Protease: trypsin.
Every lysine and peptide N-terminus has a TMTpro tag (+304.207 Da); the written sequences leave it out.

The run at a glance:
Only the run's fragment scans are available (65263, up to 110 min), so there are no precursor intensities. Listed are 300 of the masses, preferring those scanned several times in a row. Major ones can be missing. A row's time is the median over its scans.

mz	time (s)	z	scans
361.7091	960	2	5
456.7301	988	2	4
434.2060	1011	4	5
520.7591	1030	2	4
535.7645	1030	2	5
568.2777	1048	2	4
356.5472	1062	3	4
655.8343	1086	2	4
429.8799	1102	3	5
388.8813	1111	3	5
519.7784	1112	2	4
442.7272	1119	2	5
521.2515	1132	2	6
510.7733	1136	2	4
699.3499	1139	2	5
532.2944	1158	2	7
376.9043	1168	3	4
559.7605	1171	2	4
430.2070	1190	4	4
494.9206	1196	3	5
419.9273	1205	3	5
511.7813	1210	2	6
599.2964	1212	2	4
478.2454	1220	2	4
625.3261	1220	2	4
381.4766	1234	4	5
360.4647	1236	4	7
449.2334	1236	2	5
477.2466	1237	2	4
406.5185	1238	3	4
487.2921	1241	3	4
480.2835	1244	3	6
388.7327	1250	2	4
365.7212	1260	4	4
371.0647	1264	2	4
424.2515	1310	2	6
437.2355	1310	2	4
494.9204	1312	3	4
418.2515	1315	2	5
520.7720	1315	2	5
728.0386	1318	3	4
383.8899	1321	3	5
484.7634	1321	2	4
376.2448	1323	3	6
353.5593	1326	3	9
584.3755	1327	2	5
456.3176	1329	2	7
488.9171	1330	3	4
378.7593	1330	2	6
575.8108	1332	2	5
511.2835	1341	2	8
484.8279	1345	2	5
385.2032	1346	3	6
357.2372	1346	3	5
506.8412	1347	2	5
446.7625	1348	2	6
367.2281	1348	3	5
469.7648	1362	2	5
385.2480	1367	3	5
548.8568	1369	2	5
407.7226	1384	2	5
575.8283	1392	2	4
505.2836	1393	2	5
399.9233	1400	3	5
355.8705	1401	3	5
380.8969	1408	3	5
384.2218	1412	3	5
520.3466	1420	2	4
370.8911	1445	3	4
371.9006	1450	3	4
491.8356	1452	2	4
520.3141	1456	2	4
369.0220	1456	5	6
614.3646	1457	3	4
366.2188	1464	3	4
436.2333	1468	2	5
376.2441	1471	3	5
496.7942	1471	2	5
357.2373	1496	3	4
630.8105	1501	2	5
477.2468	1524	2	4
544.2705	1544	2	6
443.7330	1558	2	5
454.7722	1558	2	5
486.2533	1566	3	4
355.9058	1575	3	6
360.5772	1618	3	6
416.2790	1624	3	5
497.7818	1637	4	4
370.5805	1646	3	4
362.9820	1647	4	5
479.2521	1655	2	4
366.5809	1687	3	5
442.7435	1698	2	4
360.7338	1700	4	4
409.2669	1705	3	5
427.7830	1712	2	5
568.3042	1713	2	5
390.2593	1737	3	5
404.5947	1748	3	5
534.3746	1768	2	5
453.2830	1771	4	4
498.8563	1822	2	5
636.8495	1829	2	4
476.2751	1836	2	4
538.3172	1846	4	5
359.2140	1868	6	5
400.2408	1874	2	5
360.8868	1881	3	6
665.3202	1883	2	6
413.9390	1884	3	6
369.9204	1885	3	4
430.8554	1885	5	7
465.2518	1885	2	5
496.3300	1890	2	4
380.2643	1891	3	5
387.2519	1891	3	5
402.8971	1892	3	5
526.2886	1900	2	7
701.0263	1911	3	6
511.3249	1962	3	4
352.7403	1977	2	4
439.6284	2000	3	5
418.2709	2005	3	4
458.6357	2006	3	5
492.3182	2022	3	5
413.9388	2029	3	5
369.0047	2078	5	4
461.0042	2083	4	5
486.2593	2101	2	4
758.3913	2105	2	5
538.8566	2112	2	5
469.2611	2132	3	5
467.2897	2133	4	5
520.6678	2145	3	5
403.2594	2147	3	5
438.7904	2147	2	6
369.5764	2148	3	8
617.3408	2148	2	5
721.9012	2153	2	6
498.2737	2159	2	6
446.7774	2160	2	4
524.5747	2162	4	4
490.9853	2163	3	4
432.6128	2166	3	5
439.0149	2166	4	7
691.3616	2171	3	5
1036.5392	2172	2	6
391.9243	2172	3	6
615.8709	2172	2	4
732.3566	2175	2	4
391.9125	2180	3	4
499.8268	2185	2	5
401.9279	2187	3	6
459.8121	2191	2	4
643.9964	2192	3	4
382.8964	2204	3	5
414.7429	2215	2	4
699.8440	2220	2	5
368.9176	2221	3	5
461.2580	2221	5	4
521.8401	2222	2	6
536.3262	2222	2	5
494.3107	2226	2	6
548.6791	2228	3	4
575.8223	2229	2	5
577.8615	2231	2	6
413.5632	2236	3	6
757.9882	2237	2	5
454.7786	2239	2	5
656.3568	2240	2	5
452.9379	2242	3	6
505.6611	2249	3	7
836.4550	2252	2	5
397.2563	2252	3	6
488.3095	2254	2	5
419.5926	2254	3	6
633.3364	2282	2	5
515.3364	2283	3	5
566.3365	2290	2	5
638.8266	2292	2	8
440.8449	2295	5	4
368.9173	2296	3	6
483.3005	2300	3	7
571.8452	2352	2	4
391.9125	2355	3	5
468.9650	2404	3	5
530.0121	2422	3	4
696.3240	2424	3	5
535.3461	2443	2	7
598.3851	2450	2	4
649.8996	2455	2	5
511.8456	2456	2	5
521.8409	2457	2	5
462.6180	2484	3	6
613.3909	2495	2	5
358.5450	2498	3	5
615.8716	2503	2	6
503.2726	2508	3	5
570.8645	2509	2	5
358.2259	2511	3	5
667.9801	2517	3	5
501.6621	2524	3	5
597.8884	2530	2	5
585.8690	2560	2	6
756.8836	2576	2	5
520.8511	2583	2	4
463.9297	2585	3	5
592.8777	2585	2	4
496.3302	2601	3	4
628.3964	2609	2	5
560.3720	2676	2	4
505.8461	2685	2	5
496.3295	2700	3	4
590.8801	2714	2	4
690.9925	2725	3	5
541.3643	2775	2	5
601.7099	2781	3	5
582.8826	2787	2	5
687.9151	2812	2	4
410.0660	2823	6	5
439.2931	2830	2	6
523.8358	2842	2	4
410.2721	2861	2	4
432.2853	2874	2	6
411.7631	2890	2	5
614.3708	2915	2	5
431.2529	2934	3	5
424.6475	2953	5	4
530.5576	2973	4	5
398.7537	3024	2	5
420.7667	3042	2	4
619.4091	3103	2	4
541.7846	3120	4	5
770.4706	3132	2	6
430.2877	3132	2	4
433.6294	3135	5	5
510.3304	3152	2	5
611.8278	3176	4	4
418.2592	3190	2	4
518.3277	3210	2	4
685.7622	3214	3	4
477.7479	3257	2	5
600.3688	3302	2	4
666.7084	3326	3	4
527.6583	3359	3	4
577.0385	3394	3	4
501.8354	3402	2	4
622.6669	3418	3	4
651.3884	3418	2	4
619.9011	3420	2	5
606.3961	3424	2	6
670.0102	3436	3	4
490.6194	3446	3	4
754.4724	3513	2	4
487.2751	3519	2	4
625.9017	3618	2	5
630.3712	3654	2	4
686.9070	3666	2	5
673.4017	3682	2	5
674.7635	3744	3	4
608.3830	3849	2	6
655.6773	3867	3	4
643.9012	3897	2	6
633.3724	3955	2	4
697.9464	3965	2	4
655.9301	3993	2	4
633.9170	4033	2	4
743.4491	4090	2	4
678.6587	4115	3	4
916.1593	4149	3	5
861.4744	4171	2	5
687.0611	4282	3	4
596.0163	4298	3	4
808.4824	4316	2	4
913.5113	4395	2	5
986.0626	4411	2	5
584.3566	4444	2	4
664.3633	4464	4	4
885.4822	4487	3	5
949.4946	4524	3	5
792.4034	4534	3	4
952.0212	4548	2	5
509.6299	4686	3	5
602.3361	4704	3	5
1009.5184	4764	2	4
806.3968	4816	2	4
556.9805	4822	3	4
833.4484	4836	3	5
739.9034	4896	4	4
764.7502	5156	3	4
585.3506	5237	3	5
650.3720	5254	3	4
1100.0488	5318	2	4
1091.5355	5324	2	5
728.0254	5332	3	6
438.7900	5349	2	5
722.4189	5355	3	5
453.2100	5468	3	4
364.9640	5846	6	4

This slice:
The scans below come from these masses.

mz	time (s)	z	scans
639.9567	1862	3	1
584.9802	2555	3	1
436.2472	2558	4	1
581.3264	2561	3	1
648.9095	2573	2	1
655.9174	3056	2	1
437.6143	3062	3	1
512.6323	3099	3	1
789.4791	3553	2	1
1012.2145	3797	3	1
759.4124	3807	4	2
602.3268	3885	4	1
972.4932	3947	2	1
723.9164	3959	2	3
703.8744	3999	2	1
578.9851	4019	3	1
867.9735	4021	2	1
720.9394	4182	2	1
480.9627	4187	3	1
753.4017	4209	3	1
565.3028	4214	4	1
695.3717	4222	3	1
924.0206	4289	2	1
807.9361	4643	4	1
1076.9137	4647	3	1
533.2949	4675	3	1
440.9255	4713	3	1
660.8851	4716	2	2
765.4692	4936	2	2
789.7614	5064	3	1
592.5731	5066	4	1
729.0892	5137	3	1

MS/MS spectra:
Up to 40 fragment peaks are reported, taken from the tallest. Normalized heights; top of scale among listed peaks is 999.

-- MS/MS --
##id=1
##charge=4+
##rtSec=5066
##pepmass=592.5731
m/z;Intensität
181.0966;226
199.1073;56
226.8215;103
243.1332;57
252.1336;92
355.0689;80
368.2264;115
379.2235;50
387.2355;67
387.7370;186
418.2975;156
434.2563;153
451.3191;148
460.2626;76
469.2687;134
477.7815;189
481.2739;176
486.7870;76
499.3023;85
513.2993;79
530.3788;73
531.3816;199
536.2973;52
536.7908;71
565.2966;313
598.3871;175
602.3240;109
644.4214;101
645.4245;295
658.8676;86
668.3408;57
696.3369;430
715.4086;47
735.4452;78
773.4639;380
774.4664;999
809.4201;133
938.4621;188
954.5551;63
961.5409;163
What each peak is: y1 +K (451.3191), y2 +F (598.3871), y3 +H (735.4452), y3^2 (368.2264), y5 +PE (961.5409), y5^2 (481.2739), y7^2 +NQ (602.3240), y8^2 +I (658.8676), y9^2 +L (715.4086), b1 +E (434.2563), b2 +M (565.2966), b3 +M (696.3369), b4 +L (809.4201), b5 +E (938.4621), y6-H2O^2 (536.2973), y6-NH3^2 (536.7908), a3 (668.3408)
Hits:
  EMMLELINQPEHFK - 0.99

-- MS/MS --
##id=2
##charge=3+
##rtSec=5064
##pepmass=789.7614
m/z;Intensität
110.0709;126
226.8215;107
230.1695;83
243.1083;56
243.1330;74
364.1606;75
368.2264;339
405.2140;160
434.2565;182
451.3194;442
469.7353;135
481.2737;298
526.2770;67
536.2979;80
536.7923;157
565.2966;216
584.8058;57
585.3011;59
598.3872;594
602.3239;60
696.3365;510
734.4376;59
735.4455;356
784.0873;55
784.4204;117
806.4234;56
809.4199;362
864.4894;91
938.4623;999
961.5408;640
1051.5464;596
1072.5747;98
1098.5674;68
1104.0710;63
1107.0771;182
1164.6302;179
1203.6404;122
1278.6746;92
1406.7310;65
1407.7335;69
The same neutral mass as scan 1, at another charge and at about the same time. Shared peaks include scan 1's b5, y1, y2, y3, y3^2, y5, y5^2 and y7^2.
What each peak is: y1 +K (451.3194), y2 +F (598.3872), y3 +H (735.4455), y3^2 (368.2264), y4 +E (864.4894), y5 +P (961.5408), y5^2 (481.2737), y7 +NQ (1203.6404), y7^2 (602.3239), b1 +E (434.2565), b2 +M (565.2966), b3 +M (696.3365), b4 +L (809.4199), b5 +E (938.4623), b6 +L (1051.5464), b7 +I (1164.6302), b8 +N (1278.6746), b9 +Q (1406.7310), y6-NH3 (1072.5747), y6-H2O^2 (536.2979), y6-NH3^2 (536.7923), precursor-NH3^3 (784.0873), int NQ (243.1083), int LE (243.1330), int PEH (364.1606), immonium H (110.0709), precursor-NH3^3 M+1 (784.4204), b9 M+1 (1407.7335)
Hits:
  EMMLELINQPEHFK - 0.99

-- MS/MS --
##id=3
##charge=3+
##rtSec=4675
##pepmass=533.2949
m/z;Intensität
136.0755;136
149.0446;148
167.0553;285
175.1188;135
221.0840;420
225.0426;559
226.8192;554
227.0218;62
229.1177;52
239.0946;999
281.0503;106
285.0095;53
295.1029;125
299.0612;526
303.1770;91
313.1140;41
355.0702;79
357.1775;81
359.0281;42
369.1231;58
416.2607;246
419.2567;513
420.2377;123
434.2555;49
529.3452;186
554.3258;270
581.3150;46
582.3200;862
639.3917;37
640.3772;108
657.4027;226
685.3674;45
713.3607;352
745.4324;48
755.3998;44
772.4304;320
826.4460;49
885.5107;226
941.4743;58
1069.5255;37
What each peak is: y1 +R (175.1188), y2 +Q (303.1770), y3 +I (416.2607), y4 +L (529.3452), y5 +Q (657.4027), y6 +D (772.4304), y7 +L (885.5107), b1 +N (419.2567), b2 +Y (582.3200), b3 +M (713.3607), b4 +L (826.4460), b5 +D (941.4743), b6 +Q (1069.5255), y5-NH3 (640.3772), y6-NH3 (755.3998), y7-H2O^2 (434.2555), a2 (554.3258), a3 (685.3674), int LD (229.1177), int LDQ (357.1775), immonium Y (136.0755)
Hits:
  NYMLDQLIQR - 0.99

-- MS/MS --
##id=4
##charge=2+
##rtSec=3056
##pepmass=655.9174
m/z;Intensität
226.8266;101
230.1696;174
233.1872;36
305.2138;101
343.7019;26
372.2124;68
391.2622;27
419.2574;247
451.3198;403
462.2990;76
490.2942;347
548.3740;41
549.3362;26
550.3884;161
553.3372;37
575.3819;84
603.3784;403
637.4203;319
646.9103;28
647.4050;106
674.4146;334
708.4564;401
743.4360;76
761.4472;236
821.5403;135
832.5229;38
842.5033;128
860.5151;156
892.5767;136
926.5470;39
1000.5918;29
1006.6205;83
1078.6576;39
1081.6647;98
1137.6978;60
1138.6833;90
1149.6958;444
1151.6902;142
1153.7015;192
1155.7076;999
What each peak is: y1 +K (451.3198), y2 +V (550.3884), y3 +S (637.4203), y4 +A (708.4564), y5 +I (821.5403), y6 +A (892.5767), b1 +N (419.2574), b2 +A (490.2942), b3 +I (603.3784), b4 +A (674.4146), b5 +S (761.4472), b6 +V (860.5151), b5-H2O (743.4360), b6-H2O (842.5033), a1 (391.2622), a2 (462.2990), a3 (575.3819), a6 (832.5229), precursor-H2O^2 (646.9103), precursor-NH3^2 (647.4050), intact tag (305.2138)
Hits:
  NAIASVK - 0.99

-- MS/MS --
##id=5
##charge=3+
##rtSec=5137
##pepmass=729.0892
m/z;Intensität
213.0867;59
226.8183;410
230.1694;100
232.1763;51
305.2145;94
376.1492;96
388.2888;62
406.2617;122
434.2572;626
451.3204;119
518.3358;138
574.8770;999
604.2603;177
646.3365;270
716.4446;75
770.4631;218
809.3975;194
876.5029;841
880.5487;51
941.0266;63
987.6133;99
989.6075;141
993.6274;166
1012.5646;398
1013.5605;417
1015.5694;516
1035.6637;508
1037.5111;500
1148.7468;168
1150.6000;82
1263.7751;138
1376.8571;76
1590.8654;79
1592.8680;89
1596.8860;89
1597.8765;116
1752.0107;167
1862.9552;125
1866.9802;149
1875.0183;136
What each peak is: y1 +K (451.3204), y6 (1035.6637), y6^2 (518.3358), y7 +I (1148.7468), y7^2 (574.8770), y8 +D (1263.7751), y9 +L (1376.8571), y10^2 +Y (770.4631), y12 +PD (1752.0107), y12^2 (876.5029), b1 +E (434.2572), b3 +PD (646.3365), b4 +Y (809.3975), b6 +LD (1037.5111), b7 +I (1150.6000), a1 (406.2617), int PD (213.0867), int PDY (376.1492), int PDYLD (604.2603), intact tag (305.2145)
Hits:
  EPDYLDIPAFLRK - 0.99

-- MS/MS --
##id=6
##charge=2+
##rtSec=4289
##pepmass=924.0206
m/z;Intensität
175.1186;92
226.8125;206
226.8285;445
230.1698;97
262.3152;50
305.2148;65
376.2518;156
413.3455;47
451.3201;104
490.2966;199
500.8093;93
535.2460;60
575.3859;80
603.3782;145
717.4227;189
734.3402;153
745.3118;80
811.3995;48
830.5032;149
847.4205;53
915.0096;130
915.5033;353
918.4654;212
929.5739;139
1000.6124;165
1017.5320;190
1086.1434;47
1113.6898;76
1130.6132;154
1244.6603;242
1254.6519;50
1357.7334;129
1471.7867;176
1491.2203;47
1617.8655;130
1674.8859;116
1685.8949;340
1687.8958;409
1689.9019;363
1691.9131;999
What each peak is: y1 +R (175.1186), y5 (535.2460), y7 +AQ (734.3402), y8 +I (847.4205), y9 +A (918.4654), y10 +V (1017.5320), y11 +I (1130.6132), y12 +N (1244.6603), y13 +I (1357.7334), y14 +N (1471.7867), b1 +A (376.2518), b2 +N (490.2966), b3 +I (603.3782), b4 +N (717.4227), b5 +I (830.5032), b6 +V (929.5739), b7 +A (1000.6124), b8 +I (1113.6898), a3 (575.3859), precursor-H2O^2 (915.0096), precursor-NH3^2 (915.5033), intact tag (305.2148)
Hits:
  ANINIVAIAQGSSER - 0.99

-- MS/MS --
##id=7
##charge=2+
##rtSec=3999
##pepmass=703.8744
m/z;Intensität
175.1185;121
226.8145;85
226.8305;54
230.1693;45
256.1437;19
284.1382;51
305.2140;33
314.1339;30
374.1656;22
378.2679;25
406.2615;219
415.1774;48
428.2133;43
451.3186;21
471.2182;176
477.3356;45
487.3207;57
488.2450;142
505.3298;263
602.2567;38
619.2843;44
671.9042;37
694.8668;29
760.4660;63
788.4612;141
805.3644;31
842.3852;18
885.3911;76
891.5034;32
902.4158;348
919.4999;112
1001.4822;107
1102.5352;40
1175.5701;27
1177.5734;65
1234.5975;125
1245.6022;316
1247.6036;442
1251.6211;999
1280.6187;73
What each peak is: y1 +R (175.1185), y4 +PSE (488.2450), y5 +M (619.2843), y6 +W (805.3644), y7 +P (902.4158), y8 +V (1001.4822), b1 +T (406.2615), b2 +V (505.3298), b4 +PW (788.4612), b5 +M (919.4999), y3-NH3 (374.1656), y4-NH3 (471.2182), y5-NH3 (602.2567), y7-NH3 (885.3911), b2-H2O (487.3207), a1 (378.2679), a2 (477.3356), a4 (760.4660), a5 (891.5034), precursor-H2O^2 (694.8668), int PW-CO (256.1437), int PW (284.1382), int PSE (314.1339), int PWM (415.1774), intact tag (305.2140)
Hits:
  TVPWMPSER - 0.99

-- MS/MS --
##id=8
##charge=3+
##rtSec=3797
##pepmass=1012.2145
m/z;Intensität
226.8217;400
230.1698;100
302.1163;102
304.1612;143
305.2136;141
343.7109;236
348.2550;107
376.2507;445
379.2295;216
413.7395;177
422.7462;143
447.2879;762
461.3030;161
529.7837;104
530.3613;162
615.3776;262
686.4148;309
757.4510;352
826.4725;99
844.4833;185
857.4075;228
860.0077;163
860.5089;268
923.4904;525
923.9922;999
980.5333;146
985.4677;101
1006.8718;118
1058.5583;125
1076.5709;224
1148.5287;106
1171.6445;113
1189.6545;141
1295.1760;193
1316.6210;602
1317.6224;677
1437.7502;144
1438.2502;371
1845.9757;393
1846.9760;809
What each peak is: y2 +ER (304.1612), y9 (857.4075), y10 +Q (985.4677), y11 +Y (1148.5287), y13 +PA (1316.6210), y15 +PK (1845.9757), y15^2 (923.4904), b1 +A (376.2507), b2 +A (447.2879), b4 +PA (615.3776), b5 +A (686.4148), b6 +A (757.4510), b7 +S (844.4833), b9 +MT (1076.5709), b10 +I (1189.6545), b12^2 +PK (860.0077), b7-H2O (826.4725), b9-H2O (1058.5583), b10-H2O (1171.6445), a1 (348.2550), int PK (530.3613), intact tag (305.2136), b12^2 M+1 (860.5089), y15^2 M+1 (923.9922), y13 M+1 (1317.6224), y15 M+1 (1846.9760)
Hits:
  AAPAAASMTIPKPAYQGPAGAAEER - 0.99

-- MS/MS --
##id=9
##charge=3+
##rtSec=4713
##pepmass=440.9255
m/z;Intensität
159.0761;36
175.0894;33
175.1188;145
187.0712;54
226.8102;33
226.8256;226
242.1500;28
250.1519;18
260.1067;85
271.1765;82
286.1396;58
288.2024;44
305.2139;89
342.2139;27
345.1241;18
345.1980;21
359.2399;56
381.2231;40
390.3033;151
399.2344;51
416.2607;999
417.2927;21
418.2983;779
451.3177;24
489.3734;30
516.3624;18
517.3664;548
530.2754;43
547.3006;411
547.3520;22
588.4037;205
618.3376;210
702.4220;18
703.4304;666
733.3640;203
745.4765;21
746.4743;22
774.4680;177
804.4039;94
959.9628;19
What each peak is: y1 +R (175.1188), y2 +L (288.2024), y3 +A (359.2399), y4 +G (416.2607), y5 +M (547.3006), y6 +A (618.3376), y7 +D (733.3640), y8 +A (804.4039), b1 +I (418.2983), b2 +V (517.3664), b3 +A (588.4037), b4 +D (703.4304), b5 +A (774.4680), y2-NH3 (271.1765), y3-NH3 (342.2139), y4-NH3 (399.2344), y5-NH3 (530.2754), a1 (390.3033), a2 (489.3734), a5 (746.4743), int AD-CO (159.0761), int AD (187.0712), int GAL (242.1500), int AMG (260.1067), int VAD (286.1396), intact tag (305.2139)
Hits:
  IVADAMGALR - 0.99

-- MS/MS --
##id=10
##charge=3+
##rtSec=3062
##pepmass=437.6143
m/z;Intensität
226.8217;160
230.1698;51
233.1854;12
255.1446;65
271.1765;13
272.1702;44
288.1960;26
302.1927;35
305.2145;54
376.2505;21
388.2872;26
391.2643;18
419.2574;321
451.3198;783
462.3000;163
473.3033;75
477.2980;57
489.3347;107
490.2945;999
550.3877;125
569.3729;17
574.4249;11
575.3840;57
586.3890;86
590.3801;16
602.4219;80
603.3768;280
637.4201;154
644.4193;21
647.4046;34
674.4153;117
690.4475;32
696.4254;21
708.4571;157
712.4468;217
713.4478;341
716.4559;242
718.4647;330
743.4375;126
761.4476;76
Same neutral mass as scan 4, at another charge and at about the same time. The peaks in common include that scan's b2, b3, b4, b5, y1, y2, y3 and y4.
What each peak is: y1 +K (451.3198), y2 +V (550.3877), y3 +S (637.4201), y4 +A (708.4571), b1 +N (419.2574), b2 +A (490.2945), b3 +I (603.3768), b4 +A (674.4153), b5 +S (761.4476), y4-H2O (690.4475), b5-H2O (743.4375), a1 (391.2643), a2 (462.3000), a3 (575.3840), intact tag (305.2145)
Hits:
  NAIASVK - 0.99

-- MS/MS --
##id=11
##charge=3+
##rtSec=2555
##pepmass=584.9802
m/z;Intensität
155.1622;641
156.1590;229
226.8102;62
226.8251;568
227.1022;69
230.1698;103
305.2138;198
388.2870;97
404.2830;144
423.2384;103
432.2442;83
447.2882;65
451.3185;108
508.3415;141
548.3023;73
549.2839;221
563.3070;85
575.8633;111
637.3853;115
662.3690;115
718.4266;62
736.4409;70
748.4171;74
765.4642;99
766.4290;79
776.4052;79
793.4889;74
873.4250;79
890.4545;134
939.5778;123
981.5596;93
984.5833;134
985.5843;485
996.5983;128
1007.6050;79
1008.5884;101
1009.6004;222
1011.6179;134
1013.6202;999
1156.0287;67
What each peak is: y2 +KG (508.3415), y3 +E (637.3853), y4 +E (766.4290), y5^2 +P (432.2442), b2 +ED (549.2839), b3 +I (662.3690), b4 +N (776.4052), b6 +GG (890.4545), y4-H2O (748.4171), y5-H2O^2 (423.2384), b6-NH3 (873.4250), intact tag (305.2138)
Hits:
  EDINGGPEEKG - 0.99

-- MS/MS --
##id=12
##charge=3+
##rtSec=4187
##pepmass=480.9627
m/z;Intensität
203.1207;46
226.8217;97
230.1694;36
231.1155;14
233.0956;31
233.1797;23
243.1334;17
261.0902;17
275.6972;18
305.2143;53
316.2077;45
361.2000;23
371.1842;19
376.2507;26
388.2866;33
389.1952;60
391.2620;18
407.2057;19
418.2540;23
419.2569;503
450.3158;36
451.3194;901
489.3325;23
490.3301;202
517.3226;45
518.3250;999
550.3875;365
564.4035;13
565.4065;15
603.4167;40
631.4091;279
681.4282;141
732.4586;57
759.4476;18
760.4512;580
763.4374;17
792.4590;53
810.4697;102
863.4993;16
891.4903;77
What each peak is: y1 +K (451.3194), y2 +V (550.3875), y2^2 (275.6972), y3 +M (681.4282), y4 +E (810.4697), b1 +N (419.2569), b2 +V (518.3250), b3 +I (631.4091), b4 +E (760.4512), b5 +M (891.4903), y4-H2O (792.4590), a1 (391.2620), a2 (490.3301), a3 (603.4167), a4 (732.4586), a5 (863.4993), int MV-CO (203.1207), int MV (231.1155), int EM-CO (233.0956), int IE (243.1334), int EM (261.0902), intact tag (305.2143)
Hits:
  NVIEMVK - 0.50
  NVLEMVK - 0.50

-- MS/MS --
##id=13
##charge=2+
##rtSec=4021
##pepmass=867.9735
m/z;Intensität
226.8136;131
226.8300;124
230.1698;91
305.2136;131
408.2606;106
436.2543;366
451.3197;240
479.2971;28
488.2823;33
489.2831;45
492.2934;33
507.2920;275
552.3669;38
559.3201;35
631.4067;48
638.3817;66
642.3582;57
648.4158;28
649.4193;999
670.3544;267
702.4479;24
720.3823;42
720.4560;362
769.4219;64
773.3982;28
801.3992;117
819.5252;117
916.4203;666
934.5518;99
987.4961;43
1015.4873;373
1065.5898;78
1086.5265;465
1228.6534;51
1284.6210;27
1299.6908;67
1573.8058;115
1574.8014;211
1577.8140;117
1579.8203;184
What each peak is: y1 +K (451.3197), y2 +T (552.3669), y3 +P (649.4193), y4 +A (720.4560), y5 +V (819.5252), y6 +D (934.5518), y7 +M (1065.5898), y8 +Y (1228.6534), y9 +A (1299.6908), b1 +M (436.2543), b2 +A (507.2920), b3 +Y (670.3544), b4 +M (801.3992), b5 +D (916.4203), b6 +V (1015.4873), b7 +A (1086.5265), b9 +PT (1284.6210), y3-H2O (631.4067), y4-H2O (702.4479), b2-H2O (489.2831), a1 (408.2606), a2 (479.2971), a3 (642.3582), a4 (773.3982), a6 (987.4961), intact tag (305.2136)
Hits:
  MAYMDVAPTK - 0.99

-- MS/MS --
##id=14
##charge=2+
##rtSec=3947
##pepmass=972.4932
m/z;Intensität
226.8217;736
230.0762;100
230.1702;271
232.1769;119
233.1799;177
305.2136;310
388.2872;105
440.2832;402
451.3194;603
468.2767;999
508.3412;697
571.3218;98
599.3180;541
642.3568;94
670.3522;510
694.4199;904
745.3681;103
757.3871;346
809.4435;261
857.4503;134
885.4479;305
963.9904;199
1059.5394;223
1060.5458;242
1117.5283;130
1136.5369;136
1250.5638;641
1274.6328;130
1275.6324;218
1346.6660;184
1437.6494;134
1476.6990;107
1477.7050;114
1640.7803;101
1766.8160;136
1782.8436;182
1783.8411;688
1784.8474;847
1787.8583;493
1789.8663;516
What each peak is: y1 +K (451.3194), y2 +G (508.3412), y3 +W (694.4199), y4 +D (809.4435), y6 +SY (1059.5394), y8 +SQ (1274.6328), y10 +MA (1476.6990), b1 +Y (468.2767), b2 +M (599.3180), b3 +A (670.3522), b4 +S (757.3871), b5 +Q (885.4479), b8 +SYD (1250.5638), b7-H2O (1117.5283), a1 (440.2832), a2 (571.3218), a3 (642.3568), a5 (857.4503), intact tag (305.2136), y6 M+1 (1060.5458), y10 M+1 (1477.7050)
Hits:
  YMASQSYDWGK - 0.99

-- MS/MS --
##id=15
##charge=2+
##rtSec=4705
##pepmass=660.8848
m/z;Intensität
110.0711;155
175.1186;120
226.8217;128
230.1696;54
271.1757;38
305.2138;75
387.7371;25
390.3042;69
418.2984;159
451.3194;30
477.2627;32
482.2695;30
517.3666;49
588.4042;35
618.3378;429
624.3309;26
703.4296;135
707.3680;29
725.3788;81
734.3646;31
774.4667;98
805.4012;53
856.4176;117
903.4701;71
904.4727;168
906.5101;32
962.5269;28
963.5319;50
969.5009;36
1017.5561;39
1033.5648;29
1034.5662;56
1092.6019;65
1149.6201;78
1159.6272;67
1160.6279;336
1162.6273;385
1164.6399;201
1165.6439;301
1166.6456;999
Same neutral mass as scan 9, at another charge and at about the same time. Recurring here: that scan's b1, b2, b3, b4, b5, y1 and y6.
What each peak is: y1 +R (175.1186), y6 (618.3378), y9 +VAD (903.4701), b1 +I (418.2984), b2 +V (517.3666), b3 +A (588.4042), b4 +D (703.4296), b5 +A (774.4667), b7 +MG (962.5269), b8 +A (1033.5648), y2-NH3 (271.1757), a1 (390.3042), intact tag (305.2138)
Hits:
  IVADAMGALR - 0.99

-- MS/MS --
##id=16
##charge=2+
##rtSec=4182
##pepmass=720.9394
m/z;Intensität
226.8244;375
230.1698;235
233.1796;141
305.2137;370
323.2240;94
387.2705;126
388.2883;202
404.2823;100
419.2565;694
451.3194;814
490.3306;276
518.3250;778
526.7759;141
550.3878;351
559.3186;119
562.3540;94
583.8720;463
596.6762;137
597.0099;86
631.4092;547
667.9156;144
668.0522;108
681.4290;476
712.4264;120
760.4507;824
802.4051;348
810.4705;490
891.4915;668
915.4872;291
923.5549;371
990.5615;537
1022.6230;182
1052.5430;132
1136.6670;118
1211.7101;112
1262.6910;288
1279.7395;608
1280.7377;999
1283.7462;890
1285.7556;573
What each peak is: y1 +K (451.3194), y2 +V (550.3878), y3 +M (681.4290), y4 +E (810.4705), y5 +I (923.5549), y6 +V (1022.6230), b1 +N (419.2565), b2 +V (518.3250), b3 +I (631.4092), b4 +E (760.4507), b5 +M (891.4915), b6 +V (990.5615), a2 (490.3306), precursor-NH3^2 (712.4264), intact tag (305.2137)
Hits:
  NVIEMVK - 0.50
  NVLEMVK - 0.50

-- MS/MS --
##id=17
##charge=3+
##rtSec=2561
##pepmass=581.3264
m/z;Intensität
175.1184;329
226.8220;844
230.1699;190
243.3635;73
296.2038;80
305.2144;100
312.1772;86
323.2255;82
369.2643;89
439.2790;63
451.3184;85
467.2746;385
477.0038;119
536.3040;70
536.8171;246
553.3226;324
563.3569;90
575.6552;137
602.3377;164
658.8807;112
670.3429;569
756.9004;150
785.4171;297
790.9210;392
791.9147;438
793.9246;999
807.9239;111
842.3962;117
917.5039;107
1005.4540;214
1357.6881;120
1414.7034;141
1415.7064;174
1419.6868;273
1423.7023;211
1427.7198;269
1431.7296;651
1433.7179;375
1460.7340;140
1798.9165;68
What each peak is: y1 +R (175.1184), y2 +H (312.1772), y5 +MIN (670.3429), y7 +GD (842.3962), y8 +Y (1005.4540), b1^2 +K (369.2643), b4^2 +YGD (536.8171), b5^2 +M (602.3377), b6^2 +I (658.8807), precursor-NH3^3 (575.6552), intact tag (305.2144)
Hits:
  KYGDMINHR - 0.99

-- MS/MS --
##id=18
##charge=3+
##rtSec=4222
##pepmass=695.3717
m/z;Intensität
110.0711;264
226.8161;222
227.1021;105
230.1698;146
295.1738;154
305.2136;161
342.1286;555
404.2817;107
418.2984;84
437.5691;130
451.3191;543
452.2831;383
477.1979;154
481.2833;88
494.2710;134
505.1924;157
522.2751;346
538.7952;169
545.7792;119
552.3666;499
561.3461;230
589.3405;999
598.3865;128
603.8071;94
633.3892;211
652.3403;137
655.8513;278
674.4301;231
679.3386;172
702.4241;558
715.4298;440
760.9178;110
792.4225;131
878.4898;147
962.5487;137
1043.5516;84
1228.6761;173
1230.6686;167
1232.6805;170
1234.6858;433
What each peak is: y1 +K (451.3191), y2 +T (552.3666), y3 +Y (715.4298), y4 +Y (878.4898), b1 +F (452.2831), b2 +H (589.3405), b2^2 (295.1738), b3 +I (702.4241), b6 +PED (1043.5516), b6^2 (522.2751), b7^2 +Y (603.8071), a2 (561.3461), a3 (674.4301), int PE (227.1021), int PED (342.1286), int PEDY (505.1924), immonium H (110.0711), intact tag (305.2136)
Hits:
  FHIPEDYYYTK - 0.99

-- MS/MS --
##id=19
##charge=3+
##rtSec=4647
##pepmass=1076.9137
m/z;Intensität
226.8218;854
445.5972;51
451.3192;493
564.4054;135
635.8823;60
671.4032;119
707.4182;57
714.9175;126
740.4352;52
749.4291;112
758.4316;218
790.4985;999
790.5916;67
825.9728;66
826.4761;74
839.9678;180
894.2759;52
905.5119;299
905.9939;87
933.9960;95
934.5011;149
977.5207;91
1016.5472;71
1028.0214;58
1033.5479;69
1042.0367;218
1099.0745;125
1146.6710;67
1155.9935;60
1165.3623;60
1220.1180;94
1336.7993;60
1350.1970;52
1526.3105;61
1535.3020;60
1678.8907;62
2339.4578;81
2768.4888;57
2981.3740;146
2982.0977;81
What each peak is: y1 +K (451.3192), y2 +I (564.4054), y4 +PE (790.4985), y5 +D (905.5119), y7 +LQ (1146.6710), b6^2 (635.8823), b7^2 +A (671.4032), b8^2 +S (714.9175), b9^2 +S (758.4316), b10^2 +Y (839.9678), b12^2 +MG (933.9960), b13^2 +S (977.5207), b14^2 +E (1042.0367), b17^2 +LQD (1220.1180), y6-NH3 (1016.5472), b9-H2O^2 (749.4291), b12^2 M+1 (934.5011)
Hits:
  LKEFSGASSYMGSELQDPEIK - 0.99

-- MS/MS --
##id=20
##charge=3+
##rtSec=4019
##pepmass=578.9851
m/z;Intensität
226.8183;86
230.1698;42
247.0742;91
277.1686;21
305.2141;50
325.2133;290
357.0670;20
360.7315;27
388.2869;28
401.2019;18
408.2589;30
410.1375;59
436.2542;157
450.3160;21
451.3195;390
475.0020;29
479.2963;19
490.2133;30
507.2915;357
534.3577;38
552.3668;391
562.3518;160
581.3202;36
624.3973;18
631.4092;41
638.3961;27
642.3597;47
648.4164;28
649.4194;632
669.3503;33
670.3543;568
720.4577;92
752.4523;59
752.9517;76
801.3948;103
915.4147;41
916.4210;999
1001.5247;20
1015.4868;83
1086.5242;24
The same neutral mass as scan 13, in a different charge state and at about the same time. The peaks in common include that scan's b4, b5, b6, b7, y1, y2, y3 and y4.
What each peak is: y1 +K (451.3195), y2 +T (552.3668), y3 +P (649.4194), y3^2 (325.2133), y4 +A (720.4577), y4^2 (360.7315), b1 +M (436.2542), b2 +A (507.2915), b3 +Y (670.3543), b4 +M (801.3948), b5 +D (916.4210), b6 +V (1015.4868), b7 +A (1086.5242), y2-H2O (534.3577), y3-H2O (631.4092), a1 (408.2589), a2 (479.2963), a3 (642.3597), int MD (247.0742), int YMD (410.1375), intact tag (305.2141)
Hits:
  MAYMDVAPTK - 0.99

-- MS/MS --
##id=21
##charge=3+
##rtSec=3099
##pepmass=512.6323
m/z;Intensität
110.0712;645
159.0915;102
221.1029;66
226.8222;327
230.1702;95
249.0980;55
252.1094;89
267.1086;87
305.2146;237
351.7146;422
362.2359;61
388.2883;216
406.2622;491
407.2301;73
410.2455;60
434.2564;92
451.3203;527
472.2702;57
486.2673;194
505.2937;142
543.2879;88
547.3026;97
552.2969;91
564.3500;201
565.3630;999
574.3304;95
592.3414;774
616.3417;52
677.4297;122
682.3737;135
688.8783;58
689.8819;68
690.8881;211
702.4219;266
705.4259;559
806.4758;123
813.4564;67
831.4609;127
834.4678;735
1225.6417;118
What each peak is: y1 +K (451.3203), y2 +N (565.3630), y3 +H (702.4219), y3^2 (351.7146), y4 +E (831.4609), b1 +T (406.2622), b2 +W (592.3414), b3 +L (705.4259), b4 +E (834.4678), b5^2 +H (486.2673), b6^2 +N (543.2879), y4-H2O (813.4564), y4-H2O^2 (407.2301), b2-H2O (574.3304), a2 (564.3500), a3 (677.4297), a4 (806.4758), int EH-H2O (249.0980), int HN (252.1094), int EH (267.1086), immonium H (110.0712), immonium W (159.0915), intact tag (305.2146)
Hits:
  TWLEHNK - 0.99

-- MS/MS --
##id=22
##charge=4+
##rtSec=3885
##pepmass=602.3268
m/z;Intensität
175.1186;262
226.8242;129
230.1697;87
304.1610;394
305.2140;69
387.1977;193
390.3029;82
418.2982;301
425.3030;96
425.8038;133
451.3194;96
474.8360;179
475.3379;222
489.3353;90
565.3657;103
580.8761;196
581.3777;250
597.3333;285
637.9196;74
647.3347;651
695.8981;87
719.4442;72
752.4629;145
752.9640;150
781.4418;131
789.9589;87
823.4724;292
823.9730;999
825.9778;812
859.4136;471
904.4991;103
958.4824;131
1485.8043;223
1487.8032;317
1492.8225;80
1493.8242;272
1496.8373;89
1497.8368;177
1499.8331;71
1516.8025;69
What each peak is: y1 +R (175.1186), y3 +PD (387.1977), y5 +PI (597.3333), y8 +GLH (904.4991), b1 +I (418.2982), b2 +F (565.3657), b4 +TD (781.4418), a1 (390.3029), intact tag (305.2140)
Hits:
  IFTDANGTQHIGLHPIPDR - 0.90

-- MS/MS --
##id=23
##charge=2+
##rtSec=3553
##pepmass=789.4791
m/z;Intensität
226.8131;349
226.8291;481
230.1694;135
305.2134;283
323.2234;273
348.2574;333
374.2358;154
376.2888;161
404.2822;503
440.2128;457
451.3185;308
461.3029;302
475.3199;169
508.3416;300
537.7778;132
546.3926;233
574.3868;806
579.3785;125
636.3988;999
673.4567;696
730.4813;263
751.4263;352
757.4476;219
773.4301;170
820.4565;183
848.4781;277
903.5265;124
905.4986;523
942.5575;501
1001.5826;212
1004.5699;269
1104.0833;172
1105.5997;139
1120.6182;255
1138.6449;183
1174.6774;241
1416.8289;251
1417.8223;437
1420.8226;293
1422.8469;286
What each peak is: y1 +K (451.3185), y2 +G (508.3416), y3 +A (579.3785), y4 +G (636.3988), y5 +N(deam) (751.4263), y6 +P (848.4781), y7 +G (905.4986), y8 +V (1004.5699), y10 +GL (1174.6774), b1 +V (404.2822), b2 +G (461.3029), b3 +L (574.3868), b4 +V (673.4567), b5 +G (730.4813), b7 +PN(deam) (942.5575), a1 (376.2888), a3 (546.3926), intact tag (305.2134)
Hits:
  VGLVGPN(deam)GAGK - 0.99

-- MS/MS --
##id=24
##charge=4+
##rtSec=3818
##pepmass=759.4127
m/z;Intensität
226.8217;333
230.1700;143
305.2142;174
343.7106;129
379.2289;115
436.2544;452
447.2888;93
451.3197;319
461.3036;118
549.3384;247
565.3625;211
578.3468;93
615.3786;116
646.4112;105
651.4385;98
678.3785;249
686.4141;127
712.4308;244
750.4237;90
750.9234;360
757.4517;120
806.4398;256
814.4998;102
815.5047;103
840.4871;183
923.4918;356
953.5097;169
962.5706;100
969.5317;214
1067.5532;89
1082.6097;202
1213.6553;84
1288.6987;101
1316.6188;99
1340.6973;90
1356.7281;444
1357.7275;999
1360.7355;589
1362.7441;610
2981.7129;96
Same neutral mass as scan 8, at another charge and at about the same time. The peaks in common include scan 8's b2, b4, b5, b6, y13 and y15^2.
What each peak is: y13 (1316.6188), y15^2 +PK (923.4918), b2 +AA (447.2888), b4 +PA (615.3786), b5 +A (686.4141), b6 +A (757.4517), b23-NH3^2 (1357.7275), intact tag (305.2142)
Hits:
  AAPAAASMTIPKPAYQGPAGAAEER - 0.90
Apparently also in the isolation window: MIEQFNK/2 at m/z 759.44, with y1 (451.3197), b2 (549.3384), y2 (565.3625), b3 (678.3785), y3 (712.4308), b4 (806.4398), y4 (840.4871), b5 (953.5097), y5 (969.5317), b6 (1067.5532), y6 (1082.6097)

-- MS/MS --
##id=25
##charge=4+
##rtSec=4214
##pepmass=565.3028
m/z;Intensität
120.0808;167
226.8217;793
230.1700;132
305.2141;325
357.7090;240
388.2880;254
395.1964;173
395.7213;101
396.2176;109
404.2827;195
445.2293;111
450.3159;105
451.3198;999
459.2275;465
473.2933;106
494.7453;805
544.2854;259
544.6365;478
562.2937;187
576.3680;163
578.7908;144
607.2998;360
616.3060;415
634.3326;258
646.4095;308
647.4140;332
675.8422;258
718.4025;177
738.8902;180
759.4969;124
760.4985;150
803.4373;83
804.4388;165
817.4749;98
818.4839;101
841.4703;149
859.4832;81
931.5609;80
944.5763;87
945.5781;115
What each peak is: y1 +K (451.3198), b4^2 (395.1964), b5^2 +Q (459.2275), b6^2 +A (494.7453), b7^2 +V (544.2854), b9^2 +SG (616.3060), b8-H2O^2 (578.7908), b9-H2O^2 (607.2998), immonium F (120.0808), intact tag (305.2141)
Hits:
  TMHDQAVSGFIANMK - 0.90
Apparently also in the isolation window: VIELQGIAGTSAAR/3 at m/z 564.00, with y6 (562.2937), b3 (646.4095), b4 (759.4969), y9 (803.4373), b6 (944.5763)

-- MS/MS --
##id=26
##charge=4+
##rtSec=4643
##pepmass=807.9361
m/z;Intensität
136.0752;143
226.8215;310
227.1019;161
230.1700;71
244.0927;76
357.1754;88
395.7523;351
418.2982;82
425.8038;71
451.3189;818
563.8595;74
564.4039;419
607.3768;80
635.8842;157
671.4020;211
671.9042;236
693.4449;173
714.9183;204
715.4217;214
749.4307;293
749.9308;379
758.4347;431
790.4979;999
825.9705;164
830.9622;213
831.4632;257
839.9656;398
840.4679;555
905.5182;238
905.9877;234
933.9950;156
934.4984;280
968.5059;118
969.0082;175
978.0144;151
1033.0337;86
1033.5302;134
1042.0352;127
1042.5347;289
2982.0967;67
The same neutral mass as scan 19, at another charge and at about the same time. The peaks in common include that scan's b9^2, b10^2, b12^2, b14^2, y1, y2, y4 and y5.
What each peak is: y1 +K (451.3189), y2 +I (564.4039), y3 +E (693.4449), y4 +P (790.4979), y4^2 (395.7523), y5 +D (905.5182), b1 +L (418.2982), b2^2 +K (425.8038), b4^2 +EF (563.8595), b5^2 +S (607.3768), b6^2 +G (635.8842), b7^2 +A (671.4020), b8^2 +S (714.9183), b9^2 +S (758.4347), b10^2 +Y (839.9656), b12^2 +MG (933.9950), b14^2 +SE (1042.0352), b9-H2O^2 (749.4307), b10-H2O^2 (830.9622), b13-H2O^2 (968.5059), b13-NH3^2 (969.0082), b14-H2O^2 (1033.0337), b14-NH3^2 (1033.5302), int PE (227.1019), int QD (244.0927), int LQD (357.1754), immonium Y (136.0752), b7^2 M+1 (671.9042), b8^2 M+1 (715.4217), b9-H2O^2 M+1 (749.9308), b10-H2O^2 M+1 (831.4632), b10^2 M+1 (840.4679), b12^2 M+1 (934.4984), b14^2 M+1 (1042.5347)
Hits:
  LKEFSGASSYMGSELQDPEIK - 0.99

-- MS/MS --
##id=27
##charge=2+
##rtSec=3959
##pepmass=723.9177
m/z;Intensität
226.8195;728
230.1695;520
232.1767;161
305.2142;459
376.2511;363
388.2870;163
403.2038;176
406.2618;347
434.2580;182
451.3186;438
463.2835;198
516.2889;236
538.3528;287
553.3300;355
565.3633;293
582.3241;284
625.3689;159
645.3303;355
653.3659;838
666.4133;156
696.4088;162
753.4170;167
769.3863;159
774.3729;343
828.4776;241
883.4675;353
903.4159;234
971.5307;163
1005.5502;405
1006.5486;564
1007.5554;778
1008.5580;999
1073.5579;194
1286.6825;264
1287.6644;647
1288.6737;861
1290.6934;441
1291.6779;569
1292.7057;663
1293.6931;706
What each peak is: y1 +K (451.3186), y3 +GG (565.3633), b1 +E (434.2580), b4 +MGF (769.3863), a1 (406.2618), intact tag (305.2142)
Hits:
  EMGFIGGK - 0.90
Apparently also in the isolation window: TFIGIKEEEINNR/3 at m/z 724.42, with y3 (403.2038), y4 (516.2889), b2 (553.3300), y5 (645.3303), b3 (666.4133), y6 (774.3729), y7 (903.4159)

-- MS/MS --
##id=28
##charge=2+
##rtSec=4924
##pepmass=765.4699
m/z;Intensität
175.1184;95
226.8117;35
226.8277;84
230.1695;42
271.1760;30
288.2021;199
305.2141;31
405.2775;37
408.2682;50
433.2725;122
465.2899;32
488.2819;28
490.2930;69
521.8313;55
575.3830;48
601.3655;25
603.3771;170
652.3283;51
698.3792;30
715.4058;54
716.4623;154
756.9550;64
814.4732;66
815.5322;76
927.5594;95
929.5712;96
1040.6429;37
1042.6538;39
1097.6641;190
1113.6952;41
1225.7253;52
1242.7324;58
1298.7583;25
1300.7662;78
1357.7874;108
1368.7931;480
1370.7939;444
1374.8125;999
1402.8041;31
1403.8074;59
What each peak is: y1 +R (175.1184), y2 +L (288.2021), y4 +AE (488.2819), y5 +L (601.3655), y6 +N (715.4058), y7 +V (814.4732), y8 +I (927.5594), y9 +I (1040.6429), y10 +G (1097.6641), b1 +Q (433.2725), b2 +G (490.2930), b3 +I (603.3771), b4 +I (716.4623), b5 +V (815.5322), b6 +N (929.5712), b7 +L (1042.6538), b8 +A (1113.6952), b9 +E (1242.7324), y2-NH3 (271.1760), y6-NH3 (698.3792), a1 (405.2775), a3 (575.3830), precursor-NH3^2 (756.9550), intact tag (305.2141)
Hits:
  QGIIVNLAELR - 0.99

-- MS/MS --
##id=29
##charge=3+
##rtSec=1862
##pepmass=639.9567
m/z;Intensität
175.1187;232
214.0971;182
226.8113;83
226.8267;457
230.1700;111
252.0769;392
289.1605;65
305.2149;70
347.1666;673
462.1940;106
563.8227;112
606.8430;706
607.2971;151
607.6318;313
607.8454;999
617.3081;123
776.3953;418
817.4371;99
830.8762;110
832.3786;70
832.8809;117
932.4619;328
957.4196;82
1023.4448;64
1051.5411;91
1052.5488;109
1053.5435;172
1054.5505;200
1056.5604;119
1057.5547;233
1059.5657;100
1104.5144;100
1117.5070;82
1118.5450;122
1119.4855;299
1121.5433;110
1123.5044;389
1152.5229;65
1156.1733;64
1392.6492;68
What each peak is: -
Hits: unknown

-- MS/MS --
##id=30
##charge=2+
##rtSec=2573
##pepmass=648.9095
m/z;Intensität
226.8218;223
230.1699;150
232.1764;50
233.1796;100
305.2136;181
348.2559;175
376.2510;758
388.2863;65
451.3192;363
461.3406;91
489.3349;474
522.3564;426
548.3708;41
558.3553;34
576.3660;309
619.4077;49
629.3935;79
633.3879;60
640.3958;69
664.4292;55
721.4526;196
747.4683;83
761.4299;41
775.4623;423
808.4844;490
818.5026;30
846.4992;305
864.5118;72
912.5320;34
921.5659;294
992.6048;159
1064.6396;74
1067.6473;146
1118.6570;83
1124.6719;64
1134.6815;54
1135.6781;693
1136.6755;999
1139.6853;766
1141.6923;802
What each peak is: y1 +K (451.3192), y2 +A (522.3564), y4 +AQ (721.4526), y5 +S (808.4844), y6 +I (921.5659), b1 +A (376.2510), b2 +I (489.3349), b3 +S (576.3660), b5 +AQ (775.4623), b6 +A (846.4992), y3-NH3 (633.3879), b3-H2O (558.3553), b4-H2O (629.3935), a1 (348.2559), a2 (461.3406), a3 (548.3708), a5 (747.4683), a6 (818.5026), precursor-NH3^2 (640.3958), intact tag (305.2136)
Hits:
  AISAQAK - 0.95

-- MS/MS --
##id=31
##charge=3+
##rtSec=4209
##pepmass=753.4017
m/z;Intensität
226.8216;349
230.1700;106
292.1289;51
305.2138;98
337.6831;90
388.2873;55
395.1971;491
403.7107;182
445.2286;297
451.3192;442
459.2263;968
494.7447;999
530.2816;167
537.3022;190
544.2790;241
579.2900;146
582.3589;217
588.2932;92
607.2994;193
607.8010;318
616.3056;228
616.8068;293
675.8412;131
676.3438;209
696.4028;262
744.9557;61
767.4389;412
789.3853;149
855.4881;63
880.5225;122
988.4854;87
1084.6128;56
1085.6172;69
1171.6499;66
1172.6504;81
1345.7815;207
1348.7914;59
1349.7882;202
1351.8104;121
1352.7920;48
The same neutral mass as scan 25, in a different charge state and at about the same time. Recurring here: scan 25's b4^2, b5^2, b6^2, b7^2, b9^2 and y1.
What each peak is: y1 +K (451.3192), y2 +M (582.3589), y3 +N (696.4028), y4 +A (767.4389), y5 +I (880.5225), y7 +GF (1084.6128), y8 +S (1171.6499), b2 +TM (537.3022), b3^2 +H (337.6831), b4 +D (789.3853), b4^2 (395.1971), b5^2 +Q (459.2263), b6 +A (988.4854), b6^2 (494.7447), b7^2 +V (544.2790), b9^2 +SG (616.3056), b9-H2O^2 (607.2994), int SGF (292.1289), intact tag (305.2138), b9^2 M+1 (616.8068), y7 M+1 (1085.6172), y8 M+1 (1172.6504)
Hits:
  TMHDQAVSGFIANMK - 0.99

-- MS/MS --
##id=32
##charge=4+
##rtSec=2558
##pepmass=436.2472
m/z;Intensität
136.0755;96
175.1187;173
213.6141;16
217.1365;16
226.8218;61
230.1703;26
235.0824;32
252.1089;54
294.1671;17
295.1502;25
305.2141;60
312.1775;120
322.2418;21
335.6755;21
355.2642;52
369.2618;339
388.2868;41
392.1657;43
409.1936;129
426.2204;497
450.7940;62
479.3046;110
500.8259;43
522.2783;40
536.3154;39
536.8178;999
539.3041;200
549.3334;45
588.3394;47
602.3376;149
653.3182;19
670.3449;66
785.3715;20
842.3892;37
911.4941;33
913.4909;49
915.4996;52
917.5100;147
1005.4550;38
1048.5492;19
The same neutral mass as scan 17, in a different charge state and at about the same time. Recurring here: that scan's b1^2, b4^2, b5^2, y1, y2, y5, y7 and y8.
What each peak is: y1 +R (175.1187), y2 +H (312.1775), y3 +N (426.2204), y3^2 (213.6141), y4 +I (539.3041), y5 +M (670.3449), y5^2 (335.6755), y6 +D (785.3715), y7 +G (842.3892), y8 +Y (1005.4550), b1^2 +K (369.2618), b2^2 +Y (450.7940), b3^2 +G (479.3046), b4^2 +D (536.8178), b5^2 +M (602.3376), y2-H2O (294.1671), y2-NH3 (295.1502), y3-NH3 (409.1936), y4-NH3 (522.2783), y5-NH3 (653.3182), int NH (252.1089), immonium Y (136.0755), intact tag (305.2141)
Hits:
  KYGDMINHR - 0.99

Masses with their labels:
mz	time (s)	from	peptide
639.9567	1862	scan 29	unassigned
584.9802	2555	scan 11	EDINGGPEEKG
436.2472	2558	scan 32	KYGDMINHR
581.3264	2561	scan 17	KYGDMINHR
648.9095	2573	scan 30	AISAQAK
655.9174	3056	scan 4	NAIASVK
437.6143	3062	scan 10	NAIASVK
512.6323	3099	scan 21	TWLEHNK
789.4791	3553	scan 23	VGLVGPN(deam)GAGK
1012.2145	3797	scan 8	AAPAAASMTIPKPAYQGPAGAAEER
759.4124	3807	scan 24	AAPAAASMTIPKPAYQGPAGAAEER
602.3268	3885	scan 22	IFTDANGTQHIGLHPIPDR
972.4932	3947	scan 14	YMASQSYDWGK
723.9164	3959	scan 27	EMGFIGGK
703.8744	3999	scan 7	TVPWMPSER
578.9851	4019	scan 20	MAYMDVAPTK
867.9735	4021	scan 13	MAYMDVAPTK
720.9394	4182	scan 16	NVIEMVK (I or L uncertain)
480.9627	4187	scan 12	NVIEMVK (I or L uncertain)
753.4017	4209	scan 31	TMHDQAVSGFIANMK
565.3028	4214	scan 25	TMHDQAVSGFIANMK
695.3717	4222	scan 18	FHIPEDYYYTK
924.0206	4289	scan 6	ANINIVAIAQGSSER
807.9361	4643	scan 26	LKEFSGASSYMGSELQDPEIK
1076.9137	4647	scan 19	LKEFSGASSYMGSELQDPEIK
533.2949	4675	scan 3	NYMLDQLIQR
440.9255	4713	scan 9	IVADAMGALR
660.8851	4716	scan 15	IVADAMGALR
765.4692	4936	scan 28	QGIIVNLAELR
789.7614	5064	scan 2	EMMLELINQPEHFK
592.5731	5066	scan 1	EMMLELINQPEHFK
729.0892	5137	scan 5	EPDYLDIPAFLRK